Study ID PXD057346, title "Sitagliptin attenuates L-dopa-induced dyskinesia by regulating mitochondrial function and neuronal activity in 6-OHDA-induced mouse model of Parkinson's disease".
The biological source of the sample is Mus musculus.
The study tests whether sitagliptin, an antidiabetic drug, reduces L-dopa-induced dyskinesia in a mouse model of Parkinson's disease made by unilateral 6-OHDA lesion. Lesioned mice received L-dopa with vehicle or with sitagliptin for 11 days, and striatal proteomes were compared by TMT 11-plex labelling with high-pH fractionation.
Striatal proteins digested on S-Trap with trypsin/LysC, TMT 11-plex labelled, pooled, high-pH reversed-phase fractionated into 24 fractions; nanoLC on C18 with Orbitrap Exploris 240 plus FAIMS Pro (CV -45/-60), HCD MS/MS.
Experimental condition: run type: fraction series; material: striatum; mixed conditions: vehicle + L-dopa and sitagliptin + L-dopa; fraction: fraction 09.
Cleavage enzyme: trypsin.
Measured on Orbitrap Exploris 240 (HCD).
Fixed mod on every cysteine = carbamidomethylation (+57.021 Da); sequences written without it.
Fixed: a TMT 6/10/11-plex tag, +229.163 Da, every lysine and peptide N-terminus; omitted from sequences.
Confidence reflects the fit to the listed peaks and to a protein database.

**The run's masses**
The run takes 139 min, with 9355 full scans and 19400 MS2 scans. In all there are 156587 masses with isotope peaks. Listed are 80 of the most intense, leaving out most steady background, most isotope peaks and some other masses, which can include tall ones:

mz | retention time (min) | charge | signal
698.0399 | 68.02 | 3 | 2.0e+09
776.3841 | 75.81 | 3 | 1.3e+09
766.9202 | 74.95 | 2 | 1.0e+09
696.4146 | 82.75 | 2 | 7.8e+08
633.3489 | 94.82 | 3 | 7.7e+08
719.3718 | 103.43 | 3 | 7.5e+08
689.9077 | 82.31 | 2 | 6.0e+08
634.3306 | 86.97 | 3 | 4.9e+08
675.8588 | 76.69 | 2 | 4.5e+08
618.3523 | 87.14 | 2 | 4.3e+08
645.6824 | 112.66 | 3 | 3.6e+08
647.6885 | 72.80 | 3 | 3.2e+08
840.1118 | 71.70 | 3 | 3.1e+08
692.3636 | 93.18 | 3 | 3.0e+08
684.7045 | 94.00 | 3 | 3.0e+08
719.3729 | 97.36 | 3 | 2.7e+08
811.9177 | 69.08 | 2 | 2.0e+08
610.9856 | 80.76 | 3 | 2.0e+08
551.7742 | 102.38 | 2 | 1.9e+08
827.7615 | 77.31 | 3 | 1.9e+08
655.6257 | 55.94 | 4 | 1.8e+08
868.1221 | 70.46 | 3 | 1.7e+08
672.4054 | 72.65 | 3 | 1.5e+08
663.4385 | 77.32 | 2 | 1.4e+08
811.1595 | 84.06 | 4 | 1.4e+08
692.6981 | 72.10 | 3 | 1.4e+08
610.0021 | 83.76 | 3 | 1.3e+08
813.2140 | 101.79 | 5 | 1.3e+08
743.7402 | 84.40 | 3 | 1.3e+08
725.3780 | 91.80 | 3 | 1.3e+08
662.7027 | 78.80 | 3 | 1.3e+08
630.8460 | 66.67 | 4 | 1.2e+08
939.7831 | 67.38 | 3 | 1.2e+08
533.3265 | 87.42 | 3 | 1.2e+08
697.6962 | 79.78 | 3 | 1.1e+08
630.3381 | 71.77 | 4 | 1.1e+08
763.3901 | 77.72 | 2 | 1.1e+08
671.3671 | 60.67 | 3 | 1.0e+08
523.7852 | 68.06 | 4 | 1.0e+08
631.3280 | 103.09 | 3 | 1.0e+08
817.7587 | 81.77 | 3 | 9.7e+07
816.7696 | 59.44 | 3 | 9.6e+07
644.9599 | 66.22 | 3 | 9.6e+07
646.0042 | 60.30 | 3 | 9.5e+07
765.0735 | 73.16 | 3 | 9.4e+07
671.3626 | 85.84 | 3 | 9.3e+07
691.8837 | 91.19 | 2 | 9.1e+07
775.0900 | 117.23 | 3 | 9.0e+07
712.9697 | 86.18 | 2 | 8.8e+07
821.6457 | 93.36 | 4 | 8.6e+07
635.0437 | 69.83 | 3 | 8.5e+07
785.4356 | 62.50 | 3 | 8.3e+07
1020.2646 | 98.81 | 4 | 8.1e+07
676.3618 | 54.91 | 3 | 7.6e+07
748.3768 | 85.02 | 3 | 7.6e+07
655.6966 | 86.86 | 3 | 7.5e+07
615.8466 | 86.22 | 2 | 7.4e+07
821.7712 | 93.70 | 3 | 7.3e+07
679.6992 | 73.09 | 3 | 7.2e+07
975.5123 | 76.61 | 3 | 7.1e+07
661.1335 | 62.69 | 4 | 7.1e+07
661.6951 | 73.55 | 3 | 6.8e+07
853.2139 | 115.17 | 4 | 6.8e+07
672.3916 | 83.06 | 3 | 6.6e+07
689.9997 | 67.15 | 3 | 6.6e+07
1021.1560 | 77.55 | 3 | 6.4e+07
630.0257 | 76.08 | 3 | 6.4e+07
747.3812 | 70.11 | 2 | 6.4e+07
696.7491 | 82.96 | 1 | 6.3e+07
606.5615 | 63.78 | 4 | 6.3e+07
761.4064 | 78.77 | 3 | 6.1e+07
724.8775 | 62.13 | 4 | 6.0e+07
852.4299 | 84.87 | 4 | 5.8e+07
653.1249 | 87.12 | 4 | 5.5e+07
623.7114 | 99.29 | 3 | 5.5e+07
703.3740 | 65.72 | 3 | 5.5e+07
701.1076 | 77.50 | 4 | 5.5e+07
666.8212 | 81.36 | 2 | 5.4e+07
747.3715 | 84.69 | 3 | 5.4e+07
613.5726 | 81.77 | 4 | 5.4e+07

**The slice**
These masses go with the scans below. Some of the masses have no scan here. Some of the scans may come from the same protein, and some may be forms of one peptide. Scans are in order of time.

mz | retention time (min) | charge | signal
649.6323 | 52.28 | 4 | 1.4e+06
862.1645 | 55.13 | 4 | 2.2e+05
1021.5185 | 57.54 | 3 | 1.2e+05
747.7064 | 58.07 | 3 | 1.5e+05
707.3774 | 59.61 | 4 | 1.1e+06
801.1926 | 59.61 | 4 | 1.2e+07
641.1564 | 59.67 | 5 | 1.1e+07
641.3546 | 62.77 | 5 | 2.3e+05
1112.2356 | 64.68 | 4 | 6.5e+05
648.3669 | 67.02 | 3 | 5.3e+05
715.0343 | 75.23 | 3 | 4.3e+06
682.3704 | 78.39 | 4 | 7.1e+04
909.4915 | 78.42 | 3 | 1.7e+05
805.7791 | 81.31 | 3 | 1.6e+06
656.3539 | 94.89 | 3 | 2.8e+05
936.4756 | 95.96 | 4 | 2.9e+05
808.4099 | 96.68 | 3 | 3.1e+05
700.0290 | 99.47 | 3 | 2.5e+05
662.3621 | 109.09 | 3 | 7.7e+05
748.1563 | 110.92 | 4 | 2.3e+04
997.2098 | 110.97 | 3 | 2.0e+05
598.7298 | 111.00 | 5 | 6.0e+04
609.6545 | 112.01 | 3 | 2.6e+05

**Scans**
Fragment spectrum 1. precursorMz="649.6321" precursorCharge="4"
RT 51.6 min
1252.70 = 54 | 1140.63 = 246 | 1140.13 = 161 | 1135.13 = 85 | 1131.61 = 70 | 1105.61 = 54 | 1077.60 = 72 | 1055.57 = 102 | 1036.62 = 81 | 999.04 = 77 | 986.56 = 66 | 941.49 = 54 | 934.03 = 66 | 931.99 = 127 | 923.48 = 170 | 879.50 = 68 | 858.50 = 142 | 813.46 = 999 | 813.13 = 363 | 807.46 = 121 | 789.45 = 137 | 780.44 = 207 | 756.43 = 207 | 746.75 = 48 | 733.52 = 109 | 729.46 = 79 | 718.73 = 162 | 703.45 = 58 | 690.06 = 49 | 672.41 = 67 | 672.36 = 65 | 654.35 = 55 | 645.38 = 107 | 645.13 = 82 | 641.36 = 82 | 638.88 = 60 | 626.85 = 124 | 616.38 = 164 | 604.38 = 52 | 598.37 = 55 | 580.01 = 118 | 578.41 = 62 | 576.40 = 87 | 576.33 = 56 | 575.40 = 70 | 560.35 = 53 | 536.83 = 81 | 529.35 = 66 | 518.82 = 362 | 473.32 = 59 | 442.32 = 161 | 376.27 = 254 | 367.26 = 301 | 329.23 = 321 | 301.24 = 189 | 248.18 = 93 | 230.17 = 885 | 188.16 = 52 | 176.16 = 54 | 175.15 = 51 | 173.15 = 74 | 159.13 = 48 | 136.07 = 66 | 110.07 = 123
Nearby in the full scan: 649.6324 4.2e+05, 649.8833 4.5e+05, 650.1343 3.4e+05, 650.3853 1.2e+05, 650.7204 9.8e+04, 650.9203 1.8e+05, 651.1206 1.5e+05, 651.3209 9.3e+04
Marked peaks:
y1 +K: 376.27
y2 +K: 733.52
y2^2+: 367.26
y5 +TSD: 1036.62
y5^2+: 518.82
y6^2+ +D: 576.33
y7 +T: 1252.70
y7^2+: 626.85
y9^3+ +QK: 580.01
y10^2+ +E: 934.03
y13^2+ +SSI: 1077.60
y13^3+: 718.73
y14^3+ +I: 756.43
b1 +V: 329.23
b2 +I: 442.32
b3 +S: 529.35
b4 +S: 616.38
b5 +I: 729.46
b6 +E: 858.50
b7 +Q: 986.56
b8^2+ +K: 672.41
b10^2+ +TD: 780.44
b13^2+ +TSD: 931.99
b4-18: 598.37
b13-17^2+: 923.48
a1: 301.24
prec-18^4+: 645.13
prec-17^4+: 645.38
tag ion: 230.17
Matches:
#1 VISSIEQKTDTSDKK	0.99

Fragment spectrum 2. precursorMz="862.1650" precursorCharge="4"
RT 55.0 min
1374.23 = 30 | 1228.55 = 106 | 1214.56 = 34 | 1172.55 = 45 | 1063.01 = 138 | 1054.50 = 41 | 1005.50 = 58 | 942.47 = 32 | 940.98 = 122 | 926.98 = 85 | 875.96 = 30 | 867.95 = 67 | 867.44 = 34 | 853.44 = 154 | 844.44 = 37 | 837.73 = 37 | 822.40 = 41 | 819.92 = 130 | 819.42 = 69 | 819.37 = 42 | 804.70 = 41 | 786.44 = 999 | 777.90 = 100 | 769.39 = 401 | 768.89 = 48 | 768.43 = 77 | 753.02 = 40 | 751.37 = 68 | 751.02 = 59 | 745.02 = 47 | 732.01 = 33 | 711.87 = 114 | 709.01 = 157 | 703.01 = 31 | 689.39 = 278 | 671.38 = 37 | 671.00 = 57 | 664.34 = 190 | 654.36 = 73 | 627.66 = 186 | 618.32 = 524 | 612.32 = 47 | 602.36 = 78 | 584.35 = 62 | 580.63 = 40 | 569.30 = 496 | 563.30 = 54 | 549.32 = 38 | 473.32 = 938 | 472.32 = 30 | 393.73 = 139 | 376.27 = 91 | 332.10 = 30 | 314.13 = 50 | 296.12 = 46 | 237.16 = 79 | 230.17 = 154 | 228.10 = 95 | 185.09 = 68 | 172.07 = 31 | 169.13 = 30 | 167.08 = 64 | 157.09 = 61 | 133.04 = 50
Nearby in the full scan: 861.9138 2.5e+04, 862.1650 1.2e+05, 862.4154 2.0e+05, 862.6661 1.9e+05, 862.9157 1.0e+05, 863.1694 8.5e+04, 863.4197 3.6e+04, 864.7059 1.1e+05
Marked peaks: none
Matches: unknown

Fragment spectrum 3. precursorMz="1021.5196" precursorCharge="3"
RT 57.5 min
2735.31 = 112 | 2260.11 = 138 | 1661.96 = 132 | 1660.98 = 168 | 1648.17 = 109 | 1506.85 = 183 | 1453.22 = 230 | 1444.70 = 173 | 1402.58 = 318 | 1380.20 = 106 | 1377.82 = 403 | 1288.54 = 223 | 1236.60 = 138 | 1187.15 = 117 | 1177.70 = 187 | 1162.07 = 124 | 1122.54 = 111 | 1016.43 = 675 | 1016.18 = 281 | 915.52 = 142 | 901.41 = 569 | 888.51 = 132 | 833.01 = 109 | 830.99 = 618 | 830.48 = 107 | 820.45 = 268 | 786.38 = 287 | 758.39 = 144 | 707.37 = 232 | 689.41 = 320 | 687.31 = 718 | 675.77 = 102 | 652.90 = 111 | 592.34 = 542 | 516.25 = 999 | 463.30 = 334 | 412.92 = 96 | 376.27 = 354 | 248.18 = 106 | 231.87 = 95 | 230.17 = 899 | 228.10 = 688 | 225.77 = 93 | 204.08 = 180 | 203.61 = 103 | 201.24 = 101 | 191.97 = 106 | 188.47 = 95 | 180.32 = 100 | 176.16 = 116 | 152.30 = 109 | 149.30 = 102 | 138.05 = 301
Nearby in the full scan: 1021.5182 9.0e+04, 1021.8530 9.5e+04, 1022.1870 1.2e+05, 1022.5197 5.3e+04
Marked peaks:
y1 +K: 376.27
y2 +S: 463.30
y3 +E: 592.34
y4 +D: 707.37
y5 +L: 820.45
y6 +K: 1177.70
y8 +SL: 1377.82
y8^2+: 689.41
y11 +PSV: 1660.98
y11^2+: 830.99
b4: 516.25
b6 +GN: 687.31
b7 +V: 786.38
b8 +D: 901.41
b9 +D: 1016.43
b12 +TGN: 1288.54
b13 +N: 1402.58
y17-17: 2260.11
a7: 758.39
tag ion: 230.17
Matches:
#1 GGGDGNVDDTGNNPSVSLKLDESK	0.99

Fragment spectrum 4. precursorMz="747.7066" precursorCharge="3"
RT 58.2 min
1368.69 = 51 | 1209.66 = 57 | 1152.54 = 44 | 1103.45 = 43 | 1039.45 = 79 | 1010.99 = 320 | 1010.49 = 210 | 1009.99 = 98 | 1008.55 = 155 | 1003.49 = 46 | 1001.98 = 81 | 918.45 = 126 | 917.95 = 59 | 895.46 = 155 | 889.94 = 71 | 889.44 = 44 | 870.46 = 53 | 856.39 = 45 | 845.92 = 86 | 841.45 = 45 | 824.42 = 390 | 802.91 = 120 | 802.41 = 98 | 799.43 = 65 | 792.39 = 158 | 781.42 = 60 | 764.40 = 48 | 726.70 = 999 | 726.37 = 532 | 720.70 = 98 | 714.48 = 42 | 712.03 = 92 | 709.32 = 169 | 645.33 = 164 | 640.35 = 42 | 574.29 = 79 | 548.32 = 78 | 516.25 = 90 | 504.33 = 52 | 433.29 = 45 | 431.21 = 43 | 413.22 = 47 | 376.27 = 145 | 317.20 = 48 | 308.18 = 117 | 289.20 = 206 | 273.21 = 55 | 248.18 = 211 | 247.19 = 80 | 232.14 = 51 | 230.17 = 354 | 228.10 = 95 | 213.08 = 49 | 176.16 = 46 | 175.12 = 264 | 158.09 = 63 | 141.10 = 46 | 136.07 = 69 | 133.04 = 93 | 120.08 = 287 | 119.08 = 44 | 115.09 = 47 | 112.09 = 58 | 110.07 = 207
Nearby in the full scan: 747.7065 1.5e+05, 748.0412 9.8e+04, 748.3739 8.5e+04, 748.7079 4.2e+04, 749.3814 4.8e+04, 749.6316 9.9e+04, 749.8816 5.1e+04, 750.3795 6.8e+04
Marked peaks:
y1 +R: 175.12
y2 +G: 232.14
y5^2+ +RQV: 308.18
y7 +PE: 841.45
y14^2+: 802.41
y15^2+ +S: 845.92
y16^2+ +S: 889.44
b1 +S: 317.20
b5: 709.32
b6 +F: 856.39
b8 +CS: 1103.45
y1-17: 158.09
y7-17: 824.42
y8-17: 895.46
y9-17: 1008.55
y12-17: 1368.69
b4-64: 574.29
b5-64: 645.33
b6-64: 792.39
b8-64: 1039.45
b9-64: 1152.54
a1: 289.20
prec-64^3+: 726.37
imm R-17: 112.09
imm F: 120.08
imm C(cam): 133.04
tag ion: 230.17
prec-64^3+ M+1: 726.70
y14^2+ M+1: 802.91
y16^2+ M+1: 889.94
Matches:
#1 SM(ox)SSAFCSLLAPERQVGR	0.99

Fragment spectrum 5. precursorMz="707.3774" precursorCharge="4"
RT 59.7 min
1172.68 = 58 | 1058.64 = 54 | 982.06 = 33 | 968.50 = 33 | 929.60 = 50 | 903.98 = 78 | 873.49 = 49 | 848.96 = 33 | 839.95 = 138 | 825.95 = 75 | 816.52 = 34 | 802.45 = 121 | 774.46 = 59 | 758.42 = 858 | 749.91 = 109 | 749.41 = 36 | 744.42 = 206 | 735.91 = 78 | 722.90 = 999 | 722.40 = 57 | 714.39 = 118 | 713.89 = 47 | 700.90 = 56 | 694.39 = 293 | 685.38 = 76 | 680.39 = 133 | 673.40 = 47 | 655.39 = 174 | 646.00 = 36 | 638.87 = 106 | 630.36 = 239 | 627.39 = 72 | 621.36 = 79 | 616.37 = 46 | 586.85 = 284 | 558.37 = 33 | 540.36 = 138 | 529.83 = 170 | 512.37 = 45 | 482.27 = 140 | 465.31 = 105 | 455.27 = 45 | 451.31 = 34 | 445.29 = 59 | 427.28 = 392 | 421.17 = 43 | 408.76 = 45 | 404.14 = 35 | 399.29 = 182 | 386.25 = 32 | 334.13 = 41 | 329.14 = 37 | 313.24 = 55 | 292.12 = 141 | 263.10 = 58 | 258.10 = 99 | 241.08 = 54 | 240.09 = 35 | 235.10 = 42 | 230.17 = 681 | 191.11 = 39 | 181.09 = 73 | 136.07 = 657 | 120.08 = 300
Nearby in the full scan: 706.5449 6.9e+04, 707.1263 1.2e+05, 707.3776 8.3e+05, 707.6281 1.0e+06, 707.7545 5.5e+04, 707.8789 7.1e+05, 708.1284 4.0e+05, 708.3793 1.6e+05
Marked peaks:
y2 +S(-h2o)K: 445.29
y3 +I: 558.37
y4 +D: 673.40
b3 +KQT: 816.52
b3^2+: 408.76
b4 +I: 929.60
b4^2+: 465.31
b5 +E: 1058.64
b5^2+: 529.83
b6 +N: 1172.68
b6^2+: 586.85
b7^2+ +S: 630.36
b8^2+ +Q: 694.39
b9^2+ +G: 722.90
b10^2+ +A: 758.42
b11^2+ +Y: 839.95
b12^2+ +Q: 903.98
b13^2+ +E: 968.50
y2-18: 427.28
y3-18: 540.36
y4-18: 655.39
y5-18: 802.45
y6-18: 873.49
b7-18^2+: 621.36
b8-18^2+: 685.38
b9-18^2+: 713.89
b9-17^2+: 714.39
b10-18^2+: 749.41
b10-17^2+: 749.91
AY internal: 235.10
QE-18 internal: 240.09
QE internal: 258.10
FD internal: 263.10
YQ internal: 292.12
QEA internal: 329.14
AFD internal: 334.13
YQE internal: 421.17
imm F: 120.08
imm Y: 136.07
tag ion: 230.17
Matches:
#1 KQTIENSQGAYQEAFDIS(-h2o)K	0.90

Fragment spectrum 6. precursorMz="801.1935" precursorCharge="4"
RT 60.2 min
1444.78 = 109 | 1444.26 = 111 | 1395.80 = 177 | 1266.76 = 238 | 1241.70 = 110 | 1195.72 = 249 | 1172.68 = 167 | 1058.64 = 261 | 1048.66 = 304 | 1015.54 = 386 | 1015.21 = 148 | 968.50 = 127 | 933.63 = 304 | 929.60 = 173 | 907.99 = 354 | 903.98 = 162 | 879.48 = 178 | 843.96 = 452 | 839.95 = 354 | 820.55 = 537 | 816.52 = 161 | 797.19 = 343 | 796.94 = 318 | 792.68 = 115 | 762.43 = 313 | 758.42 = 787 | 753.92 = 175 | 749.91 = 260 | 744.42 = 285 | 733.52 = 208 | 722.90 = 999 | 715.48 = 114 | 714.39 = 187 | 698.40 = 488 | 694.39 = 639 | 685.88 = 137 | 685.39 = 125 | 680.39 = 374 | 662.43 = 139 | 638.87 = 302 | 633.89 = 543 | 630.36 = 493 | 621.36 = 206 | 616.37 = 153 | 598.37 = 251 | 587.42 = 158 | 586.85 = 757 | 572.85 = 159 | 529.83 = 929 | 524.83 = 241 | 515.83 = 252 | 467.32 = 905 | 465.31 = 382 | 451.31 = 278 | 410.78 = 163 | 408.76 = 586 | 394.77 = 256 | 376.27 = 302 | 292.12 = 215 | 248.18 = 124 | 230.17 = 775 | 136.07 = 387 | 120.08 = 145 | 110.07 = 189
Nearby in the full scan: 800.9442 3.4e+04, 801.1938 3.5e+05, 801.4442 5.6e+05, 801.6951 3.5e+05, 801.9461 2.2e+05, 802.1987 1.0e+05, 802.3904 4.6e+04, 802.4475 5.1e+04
Against scan 5, this peptide measures about 375.26 Da heavier. Recurring here: that scan's b6^2+, b7^2+, b8^2+, b9^2+, b10^2+, b11^2+, b12^2+ and b13^2+. Moved by the same mass: scan 5's y2 to 820.55 (y3 here), y3 to 933.63 (y4 here), y4 to 1048.66 (y5 here).
Marked peaks:
y1 +K: 376.27
y2 +K: 733.52
y3 +S: 820.55
y3^2+: 410.78
y4 +I: 933.63
y4^2+: 467.32
y5 +D: 1048.66
y5^2+: 524.83
y6 +F: 1195.72
y6^2+: 598.37
y7 +A: 1266.76
y7^2+: 633.89
y8 +E: 1395.80
y8^2+: 698.40
y9^2+ +Q: 762.43
y10^2+ +Y: 843.96
y11^2+ +A: 879.48
y12^2+ +G: 907.99
y14^2+ +SQ: 1015.54
b1 +K: 587.42
b2 +Q: 715.48
b3 +T: 816.52
b3^2+: 408.76
b4 +I: 929.60
b4^2+: 465.31
b5 +E: 1058.64
b5^2+: 529.83
b6 +N: 1172.68
b6^2+: 586.85
b7^2+ +S: 630.36
b8^2+ +Q: 694.39
b9^2+ +G: 722.90
b10^2+ +A: 758.42
b11^2+ +Y: 839.95
b12^2+ +Q: 903.98
b13^2+ +E: 968.50
y5-18^2+: 515.83
y9-17^2+: 753.92
b7-18: 1241.70
b7-18^2+: 621.36
b8-18^2+: 685.39
b8-17^2+: 685.88
b9-17^2+: 714.39
b10-17^2+: 749.91
prec-17^4+: 796.94
YQ internal: 292.12
imm F: 120.08
imm Y: 136.07
tag ion: 230.17
prec-17^4+ M+1: 797.19
Matches:
#1 KQTIENSQGAYQEAFDISKK	0.99

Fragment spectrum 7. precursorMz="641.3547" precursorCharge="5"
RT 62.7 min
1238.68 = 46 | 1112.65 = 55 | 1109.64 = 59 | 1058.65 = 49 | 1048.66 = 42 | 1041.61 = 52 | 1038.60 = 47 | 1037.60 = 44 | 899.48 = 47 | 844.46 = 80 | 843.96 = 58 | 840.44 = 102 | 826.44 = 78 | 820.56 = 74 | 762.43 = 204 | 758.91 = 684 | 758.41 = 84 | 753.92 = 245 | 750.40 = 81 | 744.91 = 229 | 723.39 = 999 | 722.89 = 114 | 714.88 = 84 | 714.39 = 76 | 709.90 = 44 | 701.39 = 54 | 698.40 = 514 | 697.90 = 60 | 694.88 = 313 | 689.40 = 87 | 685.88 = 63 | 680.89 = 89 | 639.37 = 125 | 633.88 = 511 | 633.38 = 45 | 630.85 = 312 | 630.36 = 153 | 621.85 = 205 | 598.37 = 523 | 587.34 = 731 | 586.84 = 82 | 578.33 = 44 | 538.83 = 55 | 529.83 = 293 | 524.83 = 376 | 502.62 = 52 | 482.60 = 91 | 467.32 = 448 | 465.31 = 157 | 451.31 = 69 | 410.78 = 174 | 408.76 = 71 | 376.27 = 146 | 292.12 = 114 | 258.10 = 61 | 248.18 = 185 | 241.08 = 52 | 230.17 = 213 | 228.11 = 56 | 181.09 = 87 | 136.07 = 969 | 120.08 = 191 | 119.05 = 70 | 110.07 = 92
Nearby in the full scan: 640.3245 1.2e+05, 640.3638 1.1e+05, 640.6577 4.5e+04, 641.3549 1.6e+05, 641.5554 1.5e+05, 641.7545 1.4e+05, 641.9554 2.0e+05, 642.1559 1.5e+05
Relative to scan 6, this peptide measures about 0.99 Da heavier. Recurring here: scan 6's y4^2+, y5, y5^2+, y6^2+, y7^2+, y8^2+, y9^2+ and y10^2+. Moved by the same mass, divided by the ion's charge: scan 6's b6^2+ to 587.34, b7^2+ to 630.85, b8^2+ to 694.88, b9^2+ to 723.39, b10^2+ to 758.91.
Marked peaks:
y1 +K: 376.27
y3 +SK: 820.56
y3^2+: 410.78
y4^2+ +I: 467.32
y5 +D: 1048.66
y5^2+: 524.83
y6^2+ +F: 598.37
y7^2+ +A: 633.88
y8^2+ +E: 698.40
y9^2+ +Q: 762.43
y10^2+ +Y: 843.96
b3^2+ +KQT: 408.76
b4^2+ +I: 465.31
b5 +E: 1058.65
b5^2+: 529.83
b6^2+ +N(deam): 587.34
b7^2+ +S: 630.85
b8^2+ +Q: 694.88
b9^2+ +G: 723.39
b10^2+ +A: 758.91
b11^2+ +Y: 840.44
y8-18^2+: 689.40
y9-17^2+: 753.92
y12-17^2+: 899.48
b5-17: 1041.61
b6-18^2+: 578.33
b7-18^2+: 621.85
b8-18^2+: 685.88
b9-18^2+: 714.39
b9-17^2+: 714.88
b10-17^2+: 750.40
QE internal: 258.10
YQ internal: 292.12
imm F: 120.08
imm Y: 136.07
tag ion: 230.17
y10^2+ M+1: 844.46
Matches:
#1 KQTIEN(deam)SQGAYQEAFDISKK	0.90
#2 KQTIENSQ(deam)GAYQEAFDISKK	0.05
The fragments leave the site open.

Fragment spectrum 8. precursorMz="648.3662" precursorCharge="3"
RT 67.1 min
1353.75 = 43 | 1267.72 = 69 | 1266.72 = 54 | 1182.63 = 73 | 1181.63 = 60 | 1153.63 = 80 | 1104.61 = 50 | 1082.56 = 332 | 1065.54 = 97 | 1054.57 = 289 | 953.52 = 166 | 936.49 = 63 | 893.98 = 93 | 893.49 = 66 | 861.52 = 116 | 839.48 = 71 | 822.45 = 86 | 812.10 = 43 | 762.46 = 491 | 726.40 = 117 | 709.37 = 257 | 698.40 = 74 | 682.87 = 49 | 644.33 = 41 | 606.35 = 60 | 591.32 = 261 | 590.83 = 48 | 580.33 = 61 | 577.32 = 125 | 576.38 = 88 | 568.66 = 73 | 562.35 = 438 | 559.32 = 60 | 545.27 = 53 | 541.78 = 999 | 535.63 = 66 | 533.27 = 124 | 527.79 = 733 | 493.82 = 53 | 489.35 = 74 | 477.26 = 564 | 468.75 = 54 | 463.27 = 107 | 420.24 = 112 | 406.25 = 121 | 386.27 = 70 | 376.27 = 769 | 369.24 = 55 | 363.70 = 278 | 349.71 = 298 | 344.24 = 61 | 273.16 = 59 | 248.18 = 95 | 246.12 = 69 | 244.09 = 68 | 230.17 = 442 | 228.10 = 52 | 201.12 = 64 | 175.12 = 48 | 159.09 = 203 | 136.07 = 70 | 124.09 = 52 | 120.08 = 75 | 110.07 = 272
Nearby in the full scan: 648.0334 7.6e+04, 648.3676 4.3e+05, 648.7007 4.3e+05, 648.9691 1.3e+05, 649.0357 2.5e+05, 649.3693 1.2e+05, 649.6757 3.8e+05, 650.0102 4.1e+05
Marked peaks:
y1 +K: 376.27
y2 +W: 562.35
y4 +LS: 762.46
y5 +V: 861.52
y7 +NE: 1104.61
b1 +R: 386.27
b4 +PNE: 726.40
b4^2+: 363.70
b5 +I: 839.48
b5^2+: 420.24
b6 +N: 953.52
b6^2+: 477.26
b7 +E: 1082.56
b7^2+: 541.78
b8 +V: 1181.63
b8^2+: 591.32
y2-17^2+: 273.16
b3-17: 580.33
b4-17: 709.37
b5-17: 822.45
b6-17: 936.49
b6-17^2+: 468.75
b7-17: 1065.54
b7-17^2+: 533.27
a4: 698.40
a7: 1054.57
a8: 1153.63
LS internal: 201.12
NE internal: 244.09
imm W: 159.09
tag ion: 230.17
b8 M+1: 1182.63
Matches:
#1 RPNEINEVLSWK	0.99

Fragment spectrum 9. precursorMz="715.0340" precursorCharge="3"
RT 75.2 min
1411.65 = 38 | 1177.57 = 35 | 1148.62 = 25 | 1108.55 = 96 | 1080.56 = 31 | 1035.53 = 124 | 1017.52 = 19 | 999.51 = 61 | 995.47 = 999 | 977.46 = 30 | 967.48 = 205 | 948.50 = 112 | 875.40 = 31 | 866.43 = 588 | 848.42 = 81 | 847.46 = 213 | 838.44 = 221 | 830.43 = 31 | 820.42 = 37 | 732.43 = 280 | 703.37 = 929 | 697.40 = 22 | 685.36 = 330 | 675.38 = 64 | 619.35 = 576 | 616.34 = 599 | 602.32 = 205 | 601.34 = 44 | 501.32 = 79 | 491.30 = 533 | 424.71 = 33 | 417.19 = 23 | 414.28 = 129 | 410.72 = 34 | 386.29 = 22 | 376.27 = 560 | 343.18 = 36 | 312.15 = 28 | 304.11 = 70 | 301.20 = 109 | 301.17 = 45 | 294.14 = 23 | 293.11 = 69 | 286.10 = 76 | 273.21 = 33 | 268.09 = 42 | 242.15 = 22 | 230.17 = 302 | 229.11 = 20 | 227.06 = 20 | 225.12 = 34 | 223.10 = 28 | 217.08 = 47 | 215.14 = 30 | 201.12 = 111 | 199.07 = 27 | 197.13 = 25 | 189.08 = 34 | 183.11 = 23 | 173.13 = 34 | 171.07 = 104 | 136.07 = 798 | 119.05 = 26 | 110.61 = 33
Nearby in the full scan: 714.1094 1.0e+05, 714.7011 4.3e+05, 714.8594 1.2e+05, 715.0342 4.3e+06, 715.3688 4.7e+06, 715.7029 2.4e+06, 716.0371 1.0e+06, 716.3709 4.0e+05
Marked peaks:
y1 +K: 376.27
y2 +D: 491.30
y3 +Q: 619.35
y4 +L: 732.43
y5 +D: 847.46
y6 +T: 948.50
y7 +S: 1035.53
y8 +L: 1148.62
b1 +A: 301.20
b2 +L: 414.28
b3 +S: 501.32
b4 +D: 616.34
b5 +S: 703.37
b6 +Y: 866.43
b7 +E: 995.47
b8 +L: 1108.55
b11 +STD: 1411.65
y3-18: 601.34
y3-17: 602.32
y3-18^2+: 301.17
y5-17: 830.43
y7-18: 1017.52
b5-18: 685.36
b6-18: 848.42
b7-18: 977.46
b9-18: 1177.57
a1: 273.21
a2: 386.29
a5: 675.38
a6: 838.44
a7: 967.48
a8: 1080.56
ST-18 internal: 171.07
LS-28 internal: 173.13
LS-18 internal: 183.11
ST internal: 189.08
TD-18 internal: 199.07
LS internal: 201.12
TD internal: 217.08
DL internal: 229.11
LQ internal: 242.15
STD-18 internal: 286.10
YE internal: 293.11
STD internal: 304.11
LSTD internal: 417.19
imm Y: 136.07
tag ion: 230.17
Matches:
#1 ALSDSYELSTDLQDK	0.99

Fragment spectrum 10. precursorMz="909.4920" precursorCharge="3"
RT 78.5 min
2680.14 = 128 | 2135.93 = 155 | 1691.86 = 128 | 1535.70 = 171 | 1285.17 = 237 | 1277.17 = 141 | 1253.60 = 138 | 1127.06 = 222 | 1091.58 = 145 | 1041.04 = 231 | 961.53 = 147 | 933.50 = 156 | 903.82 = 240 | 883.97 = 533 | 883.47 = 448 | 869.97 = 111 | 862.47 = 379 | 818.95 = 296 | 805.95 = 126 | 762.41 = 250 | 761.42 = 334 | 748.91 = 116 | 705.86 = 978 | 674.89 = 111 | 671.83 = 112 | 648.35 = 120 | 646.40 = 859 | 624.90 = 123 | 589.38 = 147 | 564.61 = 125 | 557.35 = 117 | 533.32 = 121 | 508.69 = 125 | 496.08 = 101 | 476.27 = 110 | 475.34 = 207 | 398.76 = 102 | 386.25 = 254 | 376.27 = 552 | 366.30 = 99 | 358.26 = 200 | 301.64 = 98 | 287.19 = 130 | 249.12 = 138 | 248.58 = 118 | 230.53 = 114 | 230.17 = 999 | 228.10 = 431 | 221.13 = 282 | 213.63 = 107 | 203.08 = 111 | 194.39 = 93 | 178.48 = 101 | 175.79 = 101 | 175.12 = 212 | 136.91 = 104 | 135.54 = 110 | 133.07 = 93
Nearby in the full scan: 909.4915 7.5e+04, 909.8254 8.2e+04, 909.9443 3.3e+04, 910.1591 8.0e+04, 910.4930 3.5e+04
Marked peaks:
y1 +K: 376.27
y2 +V: 475.34
y3 +N: 589.38
y4 +G: 646.40
y5 +D: 761.42
y6 +T: 862.47
y7 +V: 961.53
b1 +G: 287.19
b2 +V: 386.25
b3 +F: 533.32
b8^2+: 648.35
b9^2+ +D: 705.86
b10^2+ +L: 762.41
b11^2+ +L: 818.95
b12^2+ +E: 883.47
b15^2+ +VTD: 1041.04
a2: 358.26
prec-17^3+: 903.82
tag ion: 230.17
b12^2+ M+1: 883.97
Matches:
#1 GVFSTCKGDLLEVTDGNVK	0.99

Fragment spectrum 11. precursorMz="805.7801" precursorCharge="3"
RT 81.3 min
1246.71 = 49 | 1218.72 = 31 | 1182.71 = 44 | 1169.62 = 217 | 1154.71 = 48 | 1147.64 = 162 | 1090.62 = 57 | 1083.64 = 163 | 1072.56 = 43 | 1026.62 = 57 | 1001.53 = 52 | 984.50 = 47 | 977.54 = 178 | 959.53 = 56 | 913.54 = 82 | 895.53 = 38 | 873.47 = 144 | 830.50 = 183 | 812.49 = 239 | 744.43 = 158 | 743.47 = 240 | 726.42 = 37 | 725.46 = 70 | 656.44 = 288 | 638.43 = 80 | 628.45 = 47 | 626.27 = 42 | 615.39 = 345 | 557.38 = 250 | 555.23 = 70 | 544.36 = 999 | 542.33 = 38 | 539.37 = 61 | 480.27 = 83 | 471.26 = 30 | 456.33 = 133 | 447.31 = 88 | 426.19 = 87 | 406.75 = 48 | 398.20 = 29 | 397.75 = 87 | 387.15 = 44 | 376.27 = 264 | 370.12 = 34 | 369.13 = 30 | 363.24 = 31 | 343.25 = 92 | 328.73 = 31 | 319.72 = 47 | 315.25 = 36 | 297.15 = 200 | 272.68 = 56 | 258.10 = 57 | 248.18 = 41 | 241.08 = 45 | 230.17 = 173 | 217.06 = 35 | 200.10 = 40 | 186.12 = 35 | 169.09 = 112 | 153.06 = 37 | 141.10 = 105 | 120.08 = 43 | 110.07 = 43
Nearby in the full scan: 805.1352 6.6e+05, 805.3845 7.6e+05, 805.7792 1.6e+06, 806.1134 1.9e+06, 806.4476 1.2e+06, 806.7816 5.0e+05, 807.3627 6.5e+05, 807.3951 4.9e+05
Marked peaks:
y1 +K: 376.27
y2 +A: 447.31
y3 +P: 544.36
y3^2+: 272.68
y4 +A: 615.39
y5 +E: 744.43
y6 +E: 873.47
y7 +Q: 1001.53
y8 +A: 1072.56
y9 +P: 1169.62
b1 +I: 343.25
b2 +I: 456.33
b3 +T: 557.38
b4 +V: 656.44
b5 +S: 743.47
b6 +S: 830.50
b7 +M(ox): 977.54
b8 +L: 1090.62
b9 +G: 1147.64
b10 +V: 1246.71
y5-18: 726.42
y7-17: 984.50
b3-18: 539.37
b4-18: 638.43
b5-18: 725.46
b6-18: 812.49
b7-64: 913.54
b7-18: 959.53
b8-64: 1026.62
b9-64: 1083.64
b10-64: 1182.71
a1: 315.25
a4: 628.45
a10: 1218.72
PA-28 internal: 141.10
PA internal: 169.09
AQ internal: 200.10
QE internal: 258.10
PAQ internal: 297.15
QEE-18 internal: 369.13
QEE internal: 387.15
PAQE internal: 426.19
PAQEE internal: 555.23
PAQEEA internal: 626.27
tag ion: 230.17
Matches:
#1 IITVSSM(ox)LGVPAQEEAPAK	0.99

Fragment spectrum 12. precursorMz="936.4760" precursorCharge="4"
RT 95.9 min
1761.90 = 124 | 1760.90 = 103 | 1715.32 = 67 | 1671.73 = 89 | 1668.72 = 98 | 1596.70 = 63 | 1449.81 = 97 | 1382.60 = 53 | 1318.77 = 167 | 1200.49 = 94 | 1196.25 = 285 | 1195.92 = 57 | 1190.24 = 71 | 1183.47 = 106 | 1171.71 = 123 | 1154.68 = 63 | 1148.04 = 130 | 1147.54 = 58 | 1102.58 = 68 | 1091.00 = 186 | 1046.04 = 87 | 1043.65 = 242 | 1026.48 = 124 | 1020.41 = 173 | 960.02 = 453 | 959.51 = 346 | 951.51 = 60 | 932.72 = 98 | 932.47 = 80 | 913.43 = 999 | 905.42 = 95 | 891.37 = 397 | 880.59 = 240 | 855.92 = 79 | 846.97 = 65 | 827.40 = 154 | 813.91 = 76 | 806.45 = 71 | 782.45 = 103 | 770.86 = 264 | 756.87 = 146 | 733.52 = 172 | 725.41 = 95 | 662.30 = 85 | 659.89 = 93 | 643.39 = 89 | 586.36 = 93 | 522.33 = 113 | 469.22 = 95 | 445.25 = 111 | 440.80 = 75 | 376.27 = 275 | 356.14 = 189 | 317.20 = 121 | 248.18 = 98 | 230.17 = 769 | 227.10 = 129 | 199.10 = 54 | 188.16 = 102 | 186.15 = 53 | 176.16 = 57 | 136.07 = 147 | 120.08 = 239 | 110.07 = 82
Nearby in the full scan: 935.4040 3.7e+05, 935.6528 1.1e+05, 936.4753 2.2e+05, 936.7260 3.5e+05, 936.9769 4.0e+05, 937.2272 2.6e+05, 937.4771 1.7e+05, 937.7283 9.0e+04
Marked peaks:
y1 +K: 376.27
y2 +K: 733.52
y3 +F: 880.59
y3^2+: 440.80
y4 +Y: 1043.65
y4^2+: 522.33
y5 +Q: 1171.71
y5^2+: 586.36
y6 +F: 1318.77
y6^2+: 659.89
y7 +M: 1449.81
y7^2+: 725.41
y11^2+: 959.51
y17^3+: 951.51
b1 +S: 317.20
b2 +Q: 445.25
b4 +GC: 662.30
b6 +ND: 891.37
b7 +E: 1020.41
b8 +Y: 1183.47
b9^2+ +K: 770.86
b10^2+ +L: 827.40
b11^2+ +G: 855.92
b12^2+ +D: 913.43
b14^2+ +PE: 1026.48
b15^2+ +E: 1091.00
b16^2+ +L: 1147.54
y5-17: 1154.68
PE-28 internal: 199.10
PE internal: 227.10
PEE internal: 356.14
PEEL internal: 469.22
KLGD internal: 643.39
imm F: 120.08
imm Y: 136.07
tag ion: 230.17
y11^2+ M+1: 960.02
b16^2+ M+1: 1148.04
Matches:
#1 SQGCNDEYKLGDPEELMFQYFKK	0.99

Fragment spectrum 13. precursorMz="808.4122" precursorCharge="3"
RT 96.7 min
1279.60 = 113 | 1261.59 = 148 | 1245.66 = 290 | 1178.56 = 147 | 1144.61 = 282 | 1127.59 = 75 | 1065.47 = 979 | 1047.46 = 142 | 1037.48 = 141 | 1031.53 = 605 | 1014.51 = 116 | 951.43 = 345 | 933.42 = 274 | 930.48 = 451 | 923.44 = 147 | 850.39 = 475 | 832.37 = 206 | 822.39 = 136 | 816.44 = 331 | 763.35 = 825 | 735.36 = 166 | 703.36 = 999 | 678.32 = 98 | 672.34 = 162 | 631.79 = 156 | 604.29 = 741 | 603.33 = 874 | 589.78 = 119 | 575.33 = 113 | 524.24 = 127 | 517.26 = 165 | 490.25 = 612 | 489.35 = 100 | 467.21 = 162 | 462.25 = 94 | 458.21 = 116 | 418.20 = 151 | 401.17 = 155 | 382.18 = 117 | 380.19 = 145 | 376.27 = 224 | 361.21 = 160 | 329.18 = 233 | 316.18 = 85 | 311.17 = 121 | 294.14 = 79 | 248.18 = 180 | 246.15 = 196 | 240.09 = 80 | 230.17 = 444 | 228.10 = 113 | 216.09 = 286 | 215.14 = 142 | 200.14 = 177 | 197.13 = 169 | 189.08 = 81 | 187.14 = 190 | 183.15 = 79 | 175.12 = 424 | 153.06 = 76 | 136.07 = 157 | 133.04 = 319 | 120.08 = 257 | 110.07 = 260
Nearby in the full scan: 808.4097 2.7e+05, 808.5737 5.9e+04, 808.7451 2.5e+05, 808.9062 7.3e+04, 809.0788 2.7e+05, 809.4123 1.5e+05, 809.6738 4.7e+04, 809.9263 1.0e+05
Marked peaks:
y1 +R: 175.12
y3 +NE: 418.20
y4 +V: 517.26
y5 +S: 604.29
y6 +V: 703.36
y7 +L: 816.44
y8 +N: 930.48
y9 +T: 1031.53
y10 +L: 1144.61
y11 +T: 1245.66
b1 +M: 361.21
b2 +E: 490.25
b3 +L: 603.33
b4 +C: 763.35
b5 +S: 850.39
b6 +T: 951.43
b7 +N: 1065.47
b8 +I: 1178.56
b9 +T: 1279.60
y3-17: 401.17
y5-17^2+: 294.14
y9-17: 1014.51
y10-17: 1127.59
b5-18: 832.37
b6-18: 933.42
b7-18: 1047.46
b9-18: 1261.59
a2: 462.25
a3: 575.33
a4: 735.36
a5: 822.39
a6: 923.44
a7: 1037.48
IT-28 internal: 187.14
ST internal: 189.08
IT-18 internal: 197.13
IT internal: 215.14
TN internal: 216.09
TNI-18 internal: 311.17
TLT internal: 316.18
TNI internal: 329.18
imm C(cam): 133.04
tag ion: 230.17
Matches:
#1 MELCSTNITLTNLVSVNER	0.99

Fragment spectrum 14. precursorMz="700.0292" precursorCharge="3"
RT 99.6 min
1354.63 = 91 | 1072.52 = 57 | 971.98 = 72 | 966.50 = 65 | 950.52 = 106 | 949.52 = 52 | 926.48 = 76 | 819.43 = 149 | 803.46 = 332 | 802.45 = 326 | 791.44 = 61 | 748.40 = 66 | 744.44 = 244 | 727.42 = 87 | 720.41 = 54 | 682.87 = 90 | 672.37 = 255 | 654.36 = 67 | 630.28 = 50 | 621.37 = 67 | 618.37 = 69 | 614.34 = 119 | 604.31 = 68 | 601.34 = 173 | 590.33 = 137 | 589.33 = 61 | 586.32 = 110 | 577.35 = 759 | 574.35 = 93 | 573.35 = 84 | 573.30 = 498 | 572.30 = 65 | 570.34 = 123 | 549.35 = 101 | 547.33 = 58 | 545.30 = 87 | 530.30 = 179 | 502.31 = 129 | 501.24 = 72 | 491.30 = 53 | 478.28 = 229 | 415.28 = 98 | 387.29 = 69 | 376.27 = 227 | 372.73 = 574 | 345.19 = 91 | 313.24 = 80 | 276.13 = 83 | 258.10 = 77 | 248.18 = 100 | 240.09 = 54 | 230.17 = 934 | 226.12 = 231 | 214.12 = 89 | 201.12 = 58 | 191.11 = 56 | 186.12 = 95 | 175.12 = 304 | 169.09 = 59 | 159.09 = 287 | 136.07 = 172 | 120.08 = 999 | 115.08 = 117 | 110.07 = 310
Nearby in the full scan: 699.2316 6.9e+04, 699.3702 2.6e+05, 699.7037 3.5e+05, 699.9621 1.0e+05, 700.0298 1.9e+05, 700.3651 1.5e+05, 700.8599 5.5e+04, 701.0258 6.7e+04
Marked peaks:
y1 +R: 175.12
y4 +PKD: 744.44
y4^2+: 372.73
b1 +D: 345.19
b3 +LD: 573.30
b4 +V: 672.37
b5 +F: 819.43
b6 +F: 966.50
b9 +SWD: 1354.63
y4-17: 727.42
b4-18: 654.36
a3: 545.30
a5: 791.44
DPK internal: 570.34
imm F: 120.08
imm W: 159.09
tag ion: 230.17
Matches:
#1 DLDVFFSWDPKDR	0.99

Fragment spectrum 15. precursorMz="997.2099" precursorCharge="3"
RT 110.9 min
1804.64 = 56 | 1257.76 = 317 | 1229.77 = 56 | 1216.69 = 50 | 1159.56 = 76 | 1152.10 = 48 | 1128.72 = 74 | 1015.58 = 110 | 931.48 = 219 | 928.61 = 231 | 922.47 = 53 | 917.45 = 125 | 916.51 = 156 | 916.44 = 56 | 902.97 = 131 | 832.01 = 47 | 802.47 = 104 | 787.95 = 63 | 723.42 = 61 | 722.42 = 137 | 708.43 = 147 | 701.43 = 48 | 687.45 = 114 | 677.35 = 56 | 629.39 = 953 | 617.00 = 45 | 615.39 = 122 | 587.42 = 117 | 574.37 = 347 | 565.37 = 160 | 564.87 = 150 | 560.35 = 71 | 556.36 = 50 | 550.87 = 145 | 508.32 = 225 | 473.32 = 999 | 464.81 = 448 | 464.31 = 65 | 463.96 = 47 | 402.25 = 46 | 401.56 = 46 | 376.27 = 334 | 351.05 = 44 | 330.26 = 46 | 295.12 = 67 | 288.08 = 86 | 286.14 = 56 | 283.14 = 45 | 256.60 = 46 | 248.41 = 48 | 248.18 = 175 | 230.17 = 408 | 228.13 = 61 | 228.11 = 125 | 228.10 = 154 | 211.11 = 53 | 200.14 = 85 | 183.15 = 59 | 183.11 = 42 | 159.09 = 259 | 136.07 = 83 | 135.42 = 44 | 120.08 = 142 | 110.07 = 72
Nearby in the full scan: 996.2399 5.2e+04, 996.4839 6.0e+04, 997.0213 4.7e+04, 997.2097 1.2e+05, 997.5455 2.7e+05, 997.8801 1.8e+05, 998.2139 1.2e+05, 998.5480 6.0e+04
Marked peaks:
y1 +K: 376.27
y2 +P: 473.32
y3 +T: 574.37
y4 +I: 687.45
y5 +D: 802.47
y6 +N: 916.51
y7 +V: 1015.58
b1 +K: 587.42
b4 +LID: 928.61
b4^2+: 464.81
b5^2+ +S: 508.32
b6 +L: 1128.72
b6^2+: 564.87
b7 +E: 1257.76
b7^2+: 629.39
b8^2+ +W: 722.42
b9^2+ +M: 787.95
b11^2+ +DD: 902.97
b12^2+ +G: 931.48
y3-18: 556.36
b12-18^2+: 922.47
a7: 1229.77
DGL internal: 286.14
DDG internal: 288.08
imm W: 159.09
tag ion: 230.17
b6^2+ M+1: 565.37
Matches:
#1 KLIDSLEWMDDGLVNDITPK	0.99

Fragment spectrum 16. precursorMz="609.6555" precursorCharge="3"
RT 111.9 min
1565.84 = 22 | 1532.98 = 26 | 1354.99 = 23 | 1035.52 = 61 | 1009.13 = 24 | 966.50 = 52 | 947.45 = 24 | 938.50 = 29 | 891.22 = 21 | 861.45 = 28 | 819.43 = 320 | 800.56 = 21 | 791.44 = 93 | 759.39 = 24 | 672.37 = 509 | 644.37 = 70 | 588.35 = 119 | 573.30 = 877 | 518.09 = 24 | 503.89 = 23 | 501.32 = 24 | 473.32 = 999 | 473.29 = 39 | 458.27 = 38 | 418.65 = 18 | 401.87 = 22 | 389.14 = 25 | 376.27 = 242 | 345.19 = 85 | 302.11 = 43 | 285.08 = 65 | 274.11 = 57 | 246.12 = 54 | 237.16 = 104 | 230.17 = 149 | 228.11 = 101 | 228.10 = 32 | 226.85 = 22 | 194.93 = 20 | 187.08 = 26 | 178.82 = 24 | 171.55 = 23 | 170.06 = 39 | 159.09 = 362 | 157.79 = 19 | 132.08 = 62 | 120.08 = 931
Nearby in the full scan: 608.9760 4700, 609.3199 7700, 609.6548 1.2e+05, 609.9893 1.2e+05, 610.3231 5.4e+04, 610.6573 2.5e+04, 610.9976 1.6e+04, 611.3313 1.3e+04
Compared with scan 14, this peptide measures about 271.12 Da lighter. Shared peaks include scan 14's b1, b3, b4, b5 and b6. Shifted by that mass, divided by the ion's charge: scan 14's y4 to 473.32 (y2 here), y4^2+ to 237.16 (y2^2+ here).
Marked peaks:
y1 +K: 376.27
y2 +P: 473.32
y2^2+: 237.16
y3 +D: 588.35
y5 +SW: 861.45
b1 +D: 345.19
b2 +L: 458.27
b3 +D: 573.30
b4 +V: 672.37
b5 +F: 819.43
b6 +F: 966.50
b7-18: 1035.52
a4: 644.37
a5: 791.44
a6: 938.50
SW-28 internal: 246.12
SW internal: 274.11
WD internal: 302.11
SWD internal: 389.14
imm F: 120.08
imm W: 159.09
tag ion: 230.17
Matches:
#1 DLDVFFSWDPK	0.99

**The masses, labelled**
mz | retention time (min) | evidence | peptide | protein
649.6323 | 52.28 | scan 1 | VISSIEQKTDTSDKK | Ywhaq
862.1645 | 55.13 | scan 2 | unknown | -
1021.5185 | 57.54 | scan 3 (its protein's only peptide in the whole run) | GGGDGNVDDTGNNPSVSLKLDESK | Atrx (rests on one peptide)
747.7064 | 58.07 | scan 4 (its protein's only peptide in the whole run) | SM(ox)SSAFCSLLAPERQVGR | Rin1 (rests on one peptide)
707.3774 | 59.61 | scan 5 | KQTIENSQGAYQEAFDIS(-h2o)K | Ywhaq
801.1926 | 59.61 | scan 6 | KQTIENSQGAYQEAFDISKK | Ywhaq
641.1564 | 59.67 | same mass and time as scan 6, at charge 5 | KQTIENSQGAYQEAFDISKK | Ywhaq
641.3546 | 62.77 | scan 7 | KQTIEN(deam)SQGAYQEAFDISKK (site uncertain) | Ywhaq
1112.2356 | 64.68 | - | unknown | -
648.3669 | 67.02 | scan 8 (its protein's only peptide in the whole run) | RPNEINEVLSWK | Msl3 (rests on one peptide)
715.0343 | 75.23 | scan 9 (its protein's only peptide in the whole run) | ALSDSYELSTDLQDK | Iqsec2 (rests on one peptide)
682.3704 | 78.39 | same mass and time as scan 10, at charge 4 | GVFSTCKGDLLEVTDGNVK | Naa25
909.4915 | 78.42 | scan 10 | GVFSTCKGDLLEVTDGNVK | Naa25
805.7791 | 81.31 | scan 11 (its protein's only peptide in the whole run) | IITVSSM(ox)LGVPAQEEAPAK | Thtpa (rests on one peptide)
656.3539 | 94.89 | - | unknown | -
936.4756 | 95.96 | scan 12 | SQGCNDEYKLGDPEELMFQYFKK | Naa25
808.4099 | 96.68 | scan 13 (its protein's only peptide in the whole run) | MELCSTNITLTNLVSVNER | Prelid3a (rests on one peptide)
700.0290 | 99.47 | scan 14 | DLDVFFSWDPKDR | Naa25
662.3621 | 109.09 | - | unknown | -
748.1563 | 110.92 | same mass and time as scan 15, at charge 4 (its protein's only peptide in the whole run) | KLIDSLEWMDDGLVNDITPK | Far1 (rests on one peptide)
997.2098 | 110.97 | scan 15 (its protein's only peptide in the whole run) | KLIDSLEWMDDGLVNDITPK | Far1 (rests on one peptide)
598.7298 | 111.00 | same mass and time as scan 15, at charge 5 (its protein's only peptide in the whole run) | KLIDSLEWMDDGLVNDITPK | Far1 (rests on one peptide)
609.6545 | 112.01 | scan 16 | DLDVFFSWDPK | Naa25

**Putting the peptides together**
- Scans 1, 5, 6 and 7: 3 peptides of 14-3-3 protein theta (Ywhaq, P68254). These scans cover residues 61-75 and 139-158 of its 245 residues.
- Scans 10, 12, 14 and 16: 4 peptides of N-alpha-acetyltransferase 25, NatB auxiliary subunit (Naa25, Q8BWZ3). These scans cover residues 336-358, 657-669 and 814-832 of its 972 residues.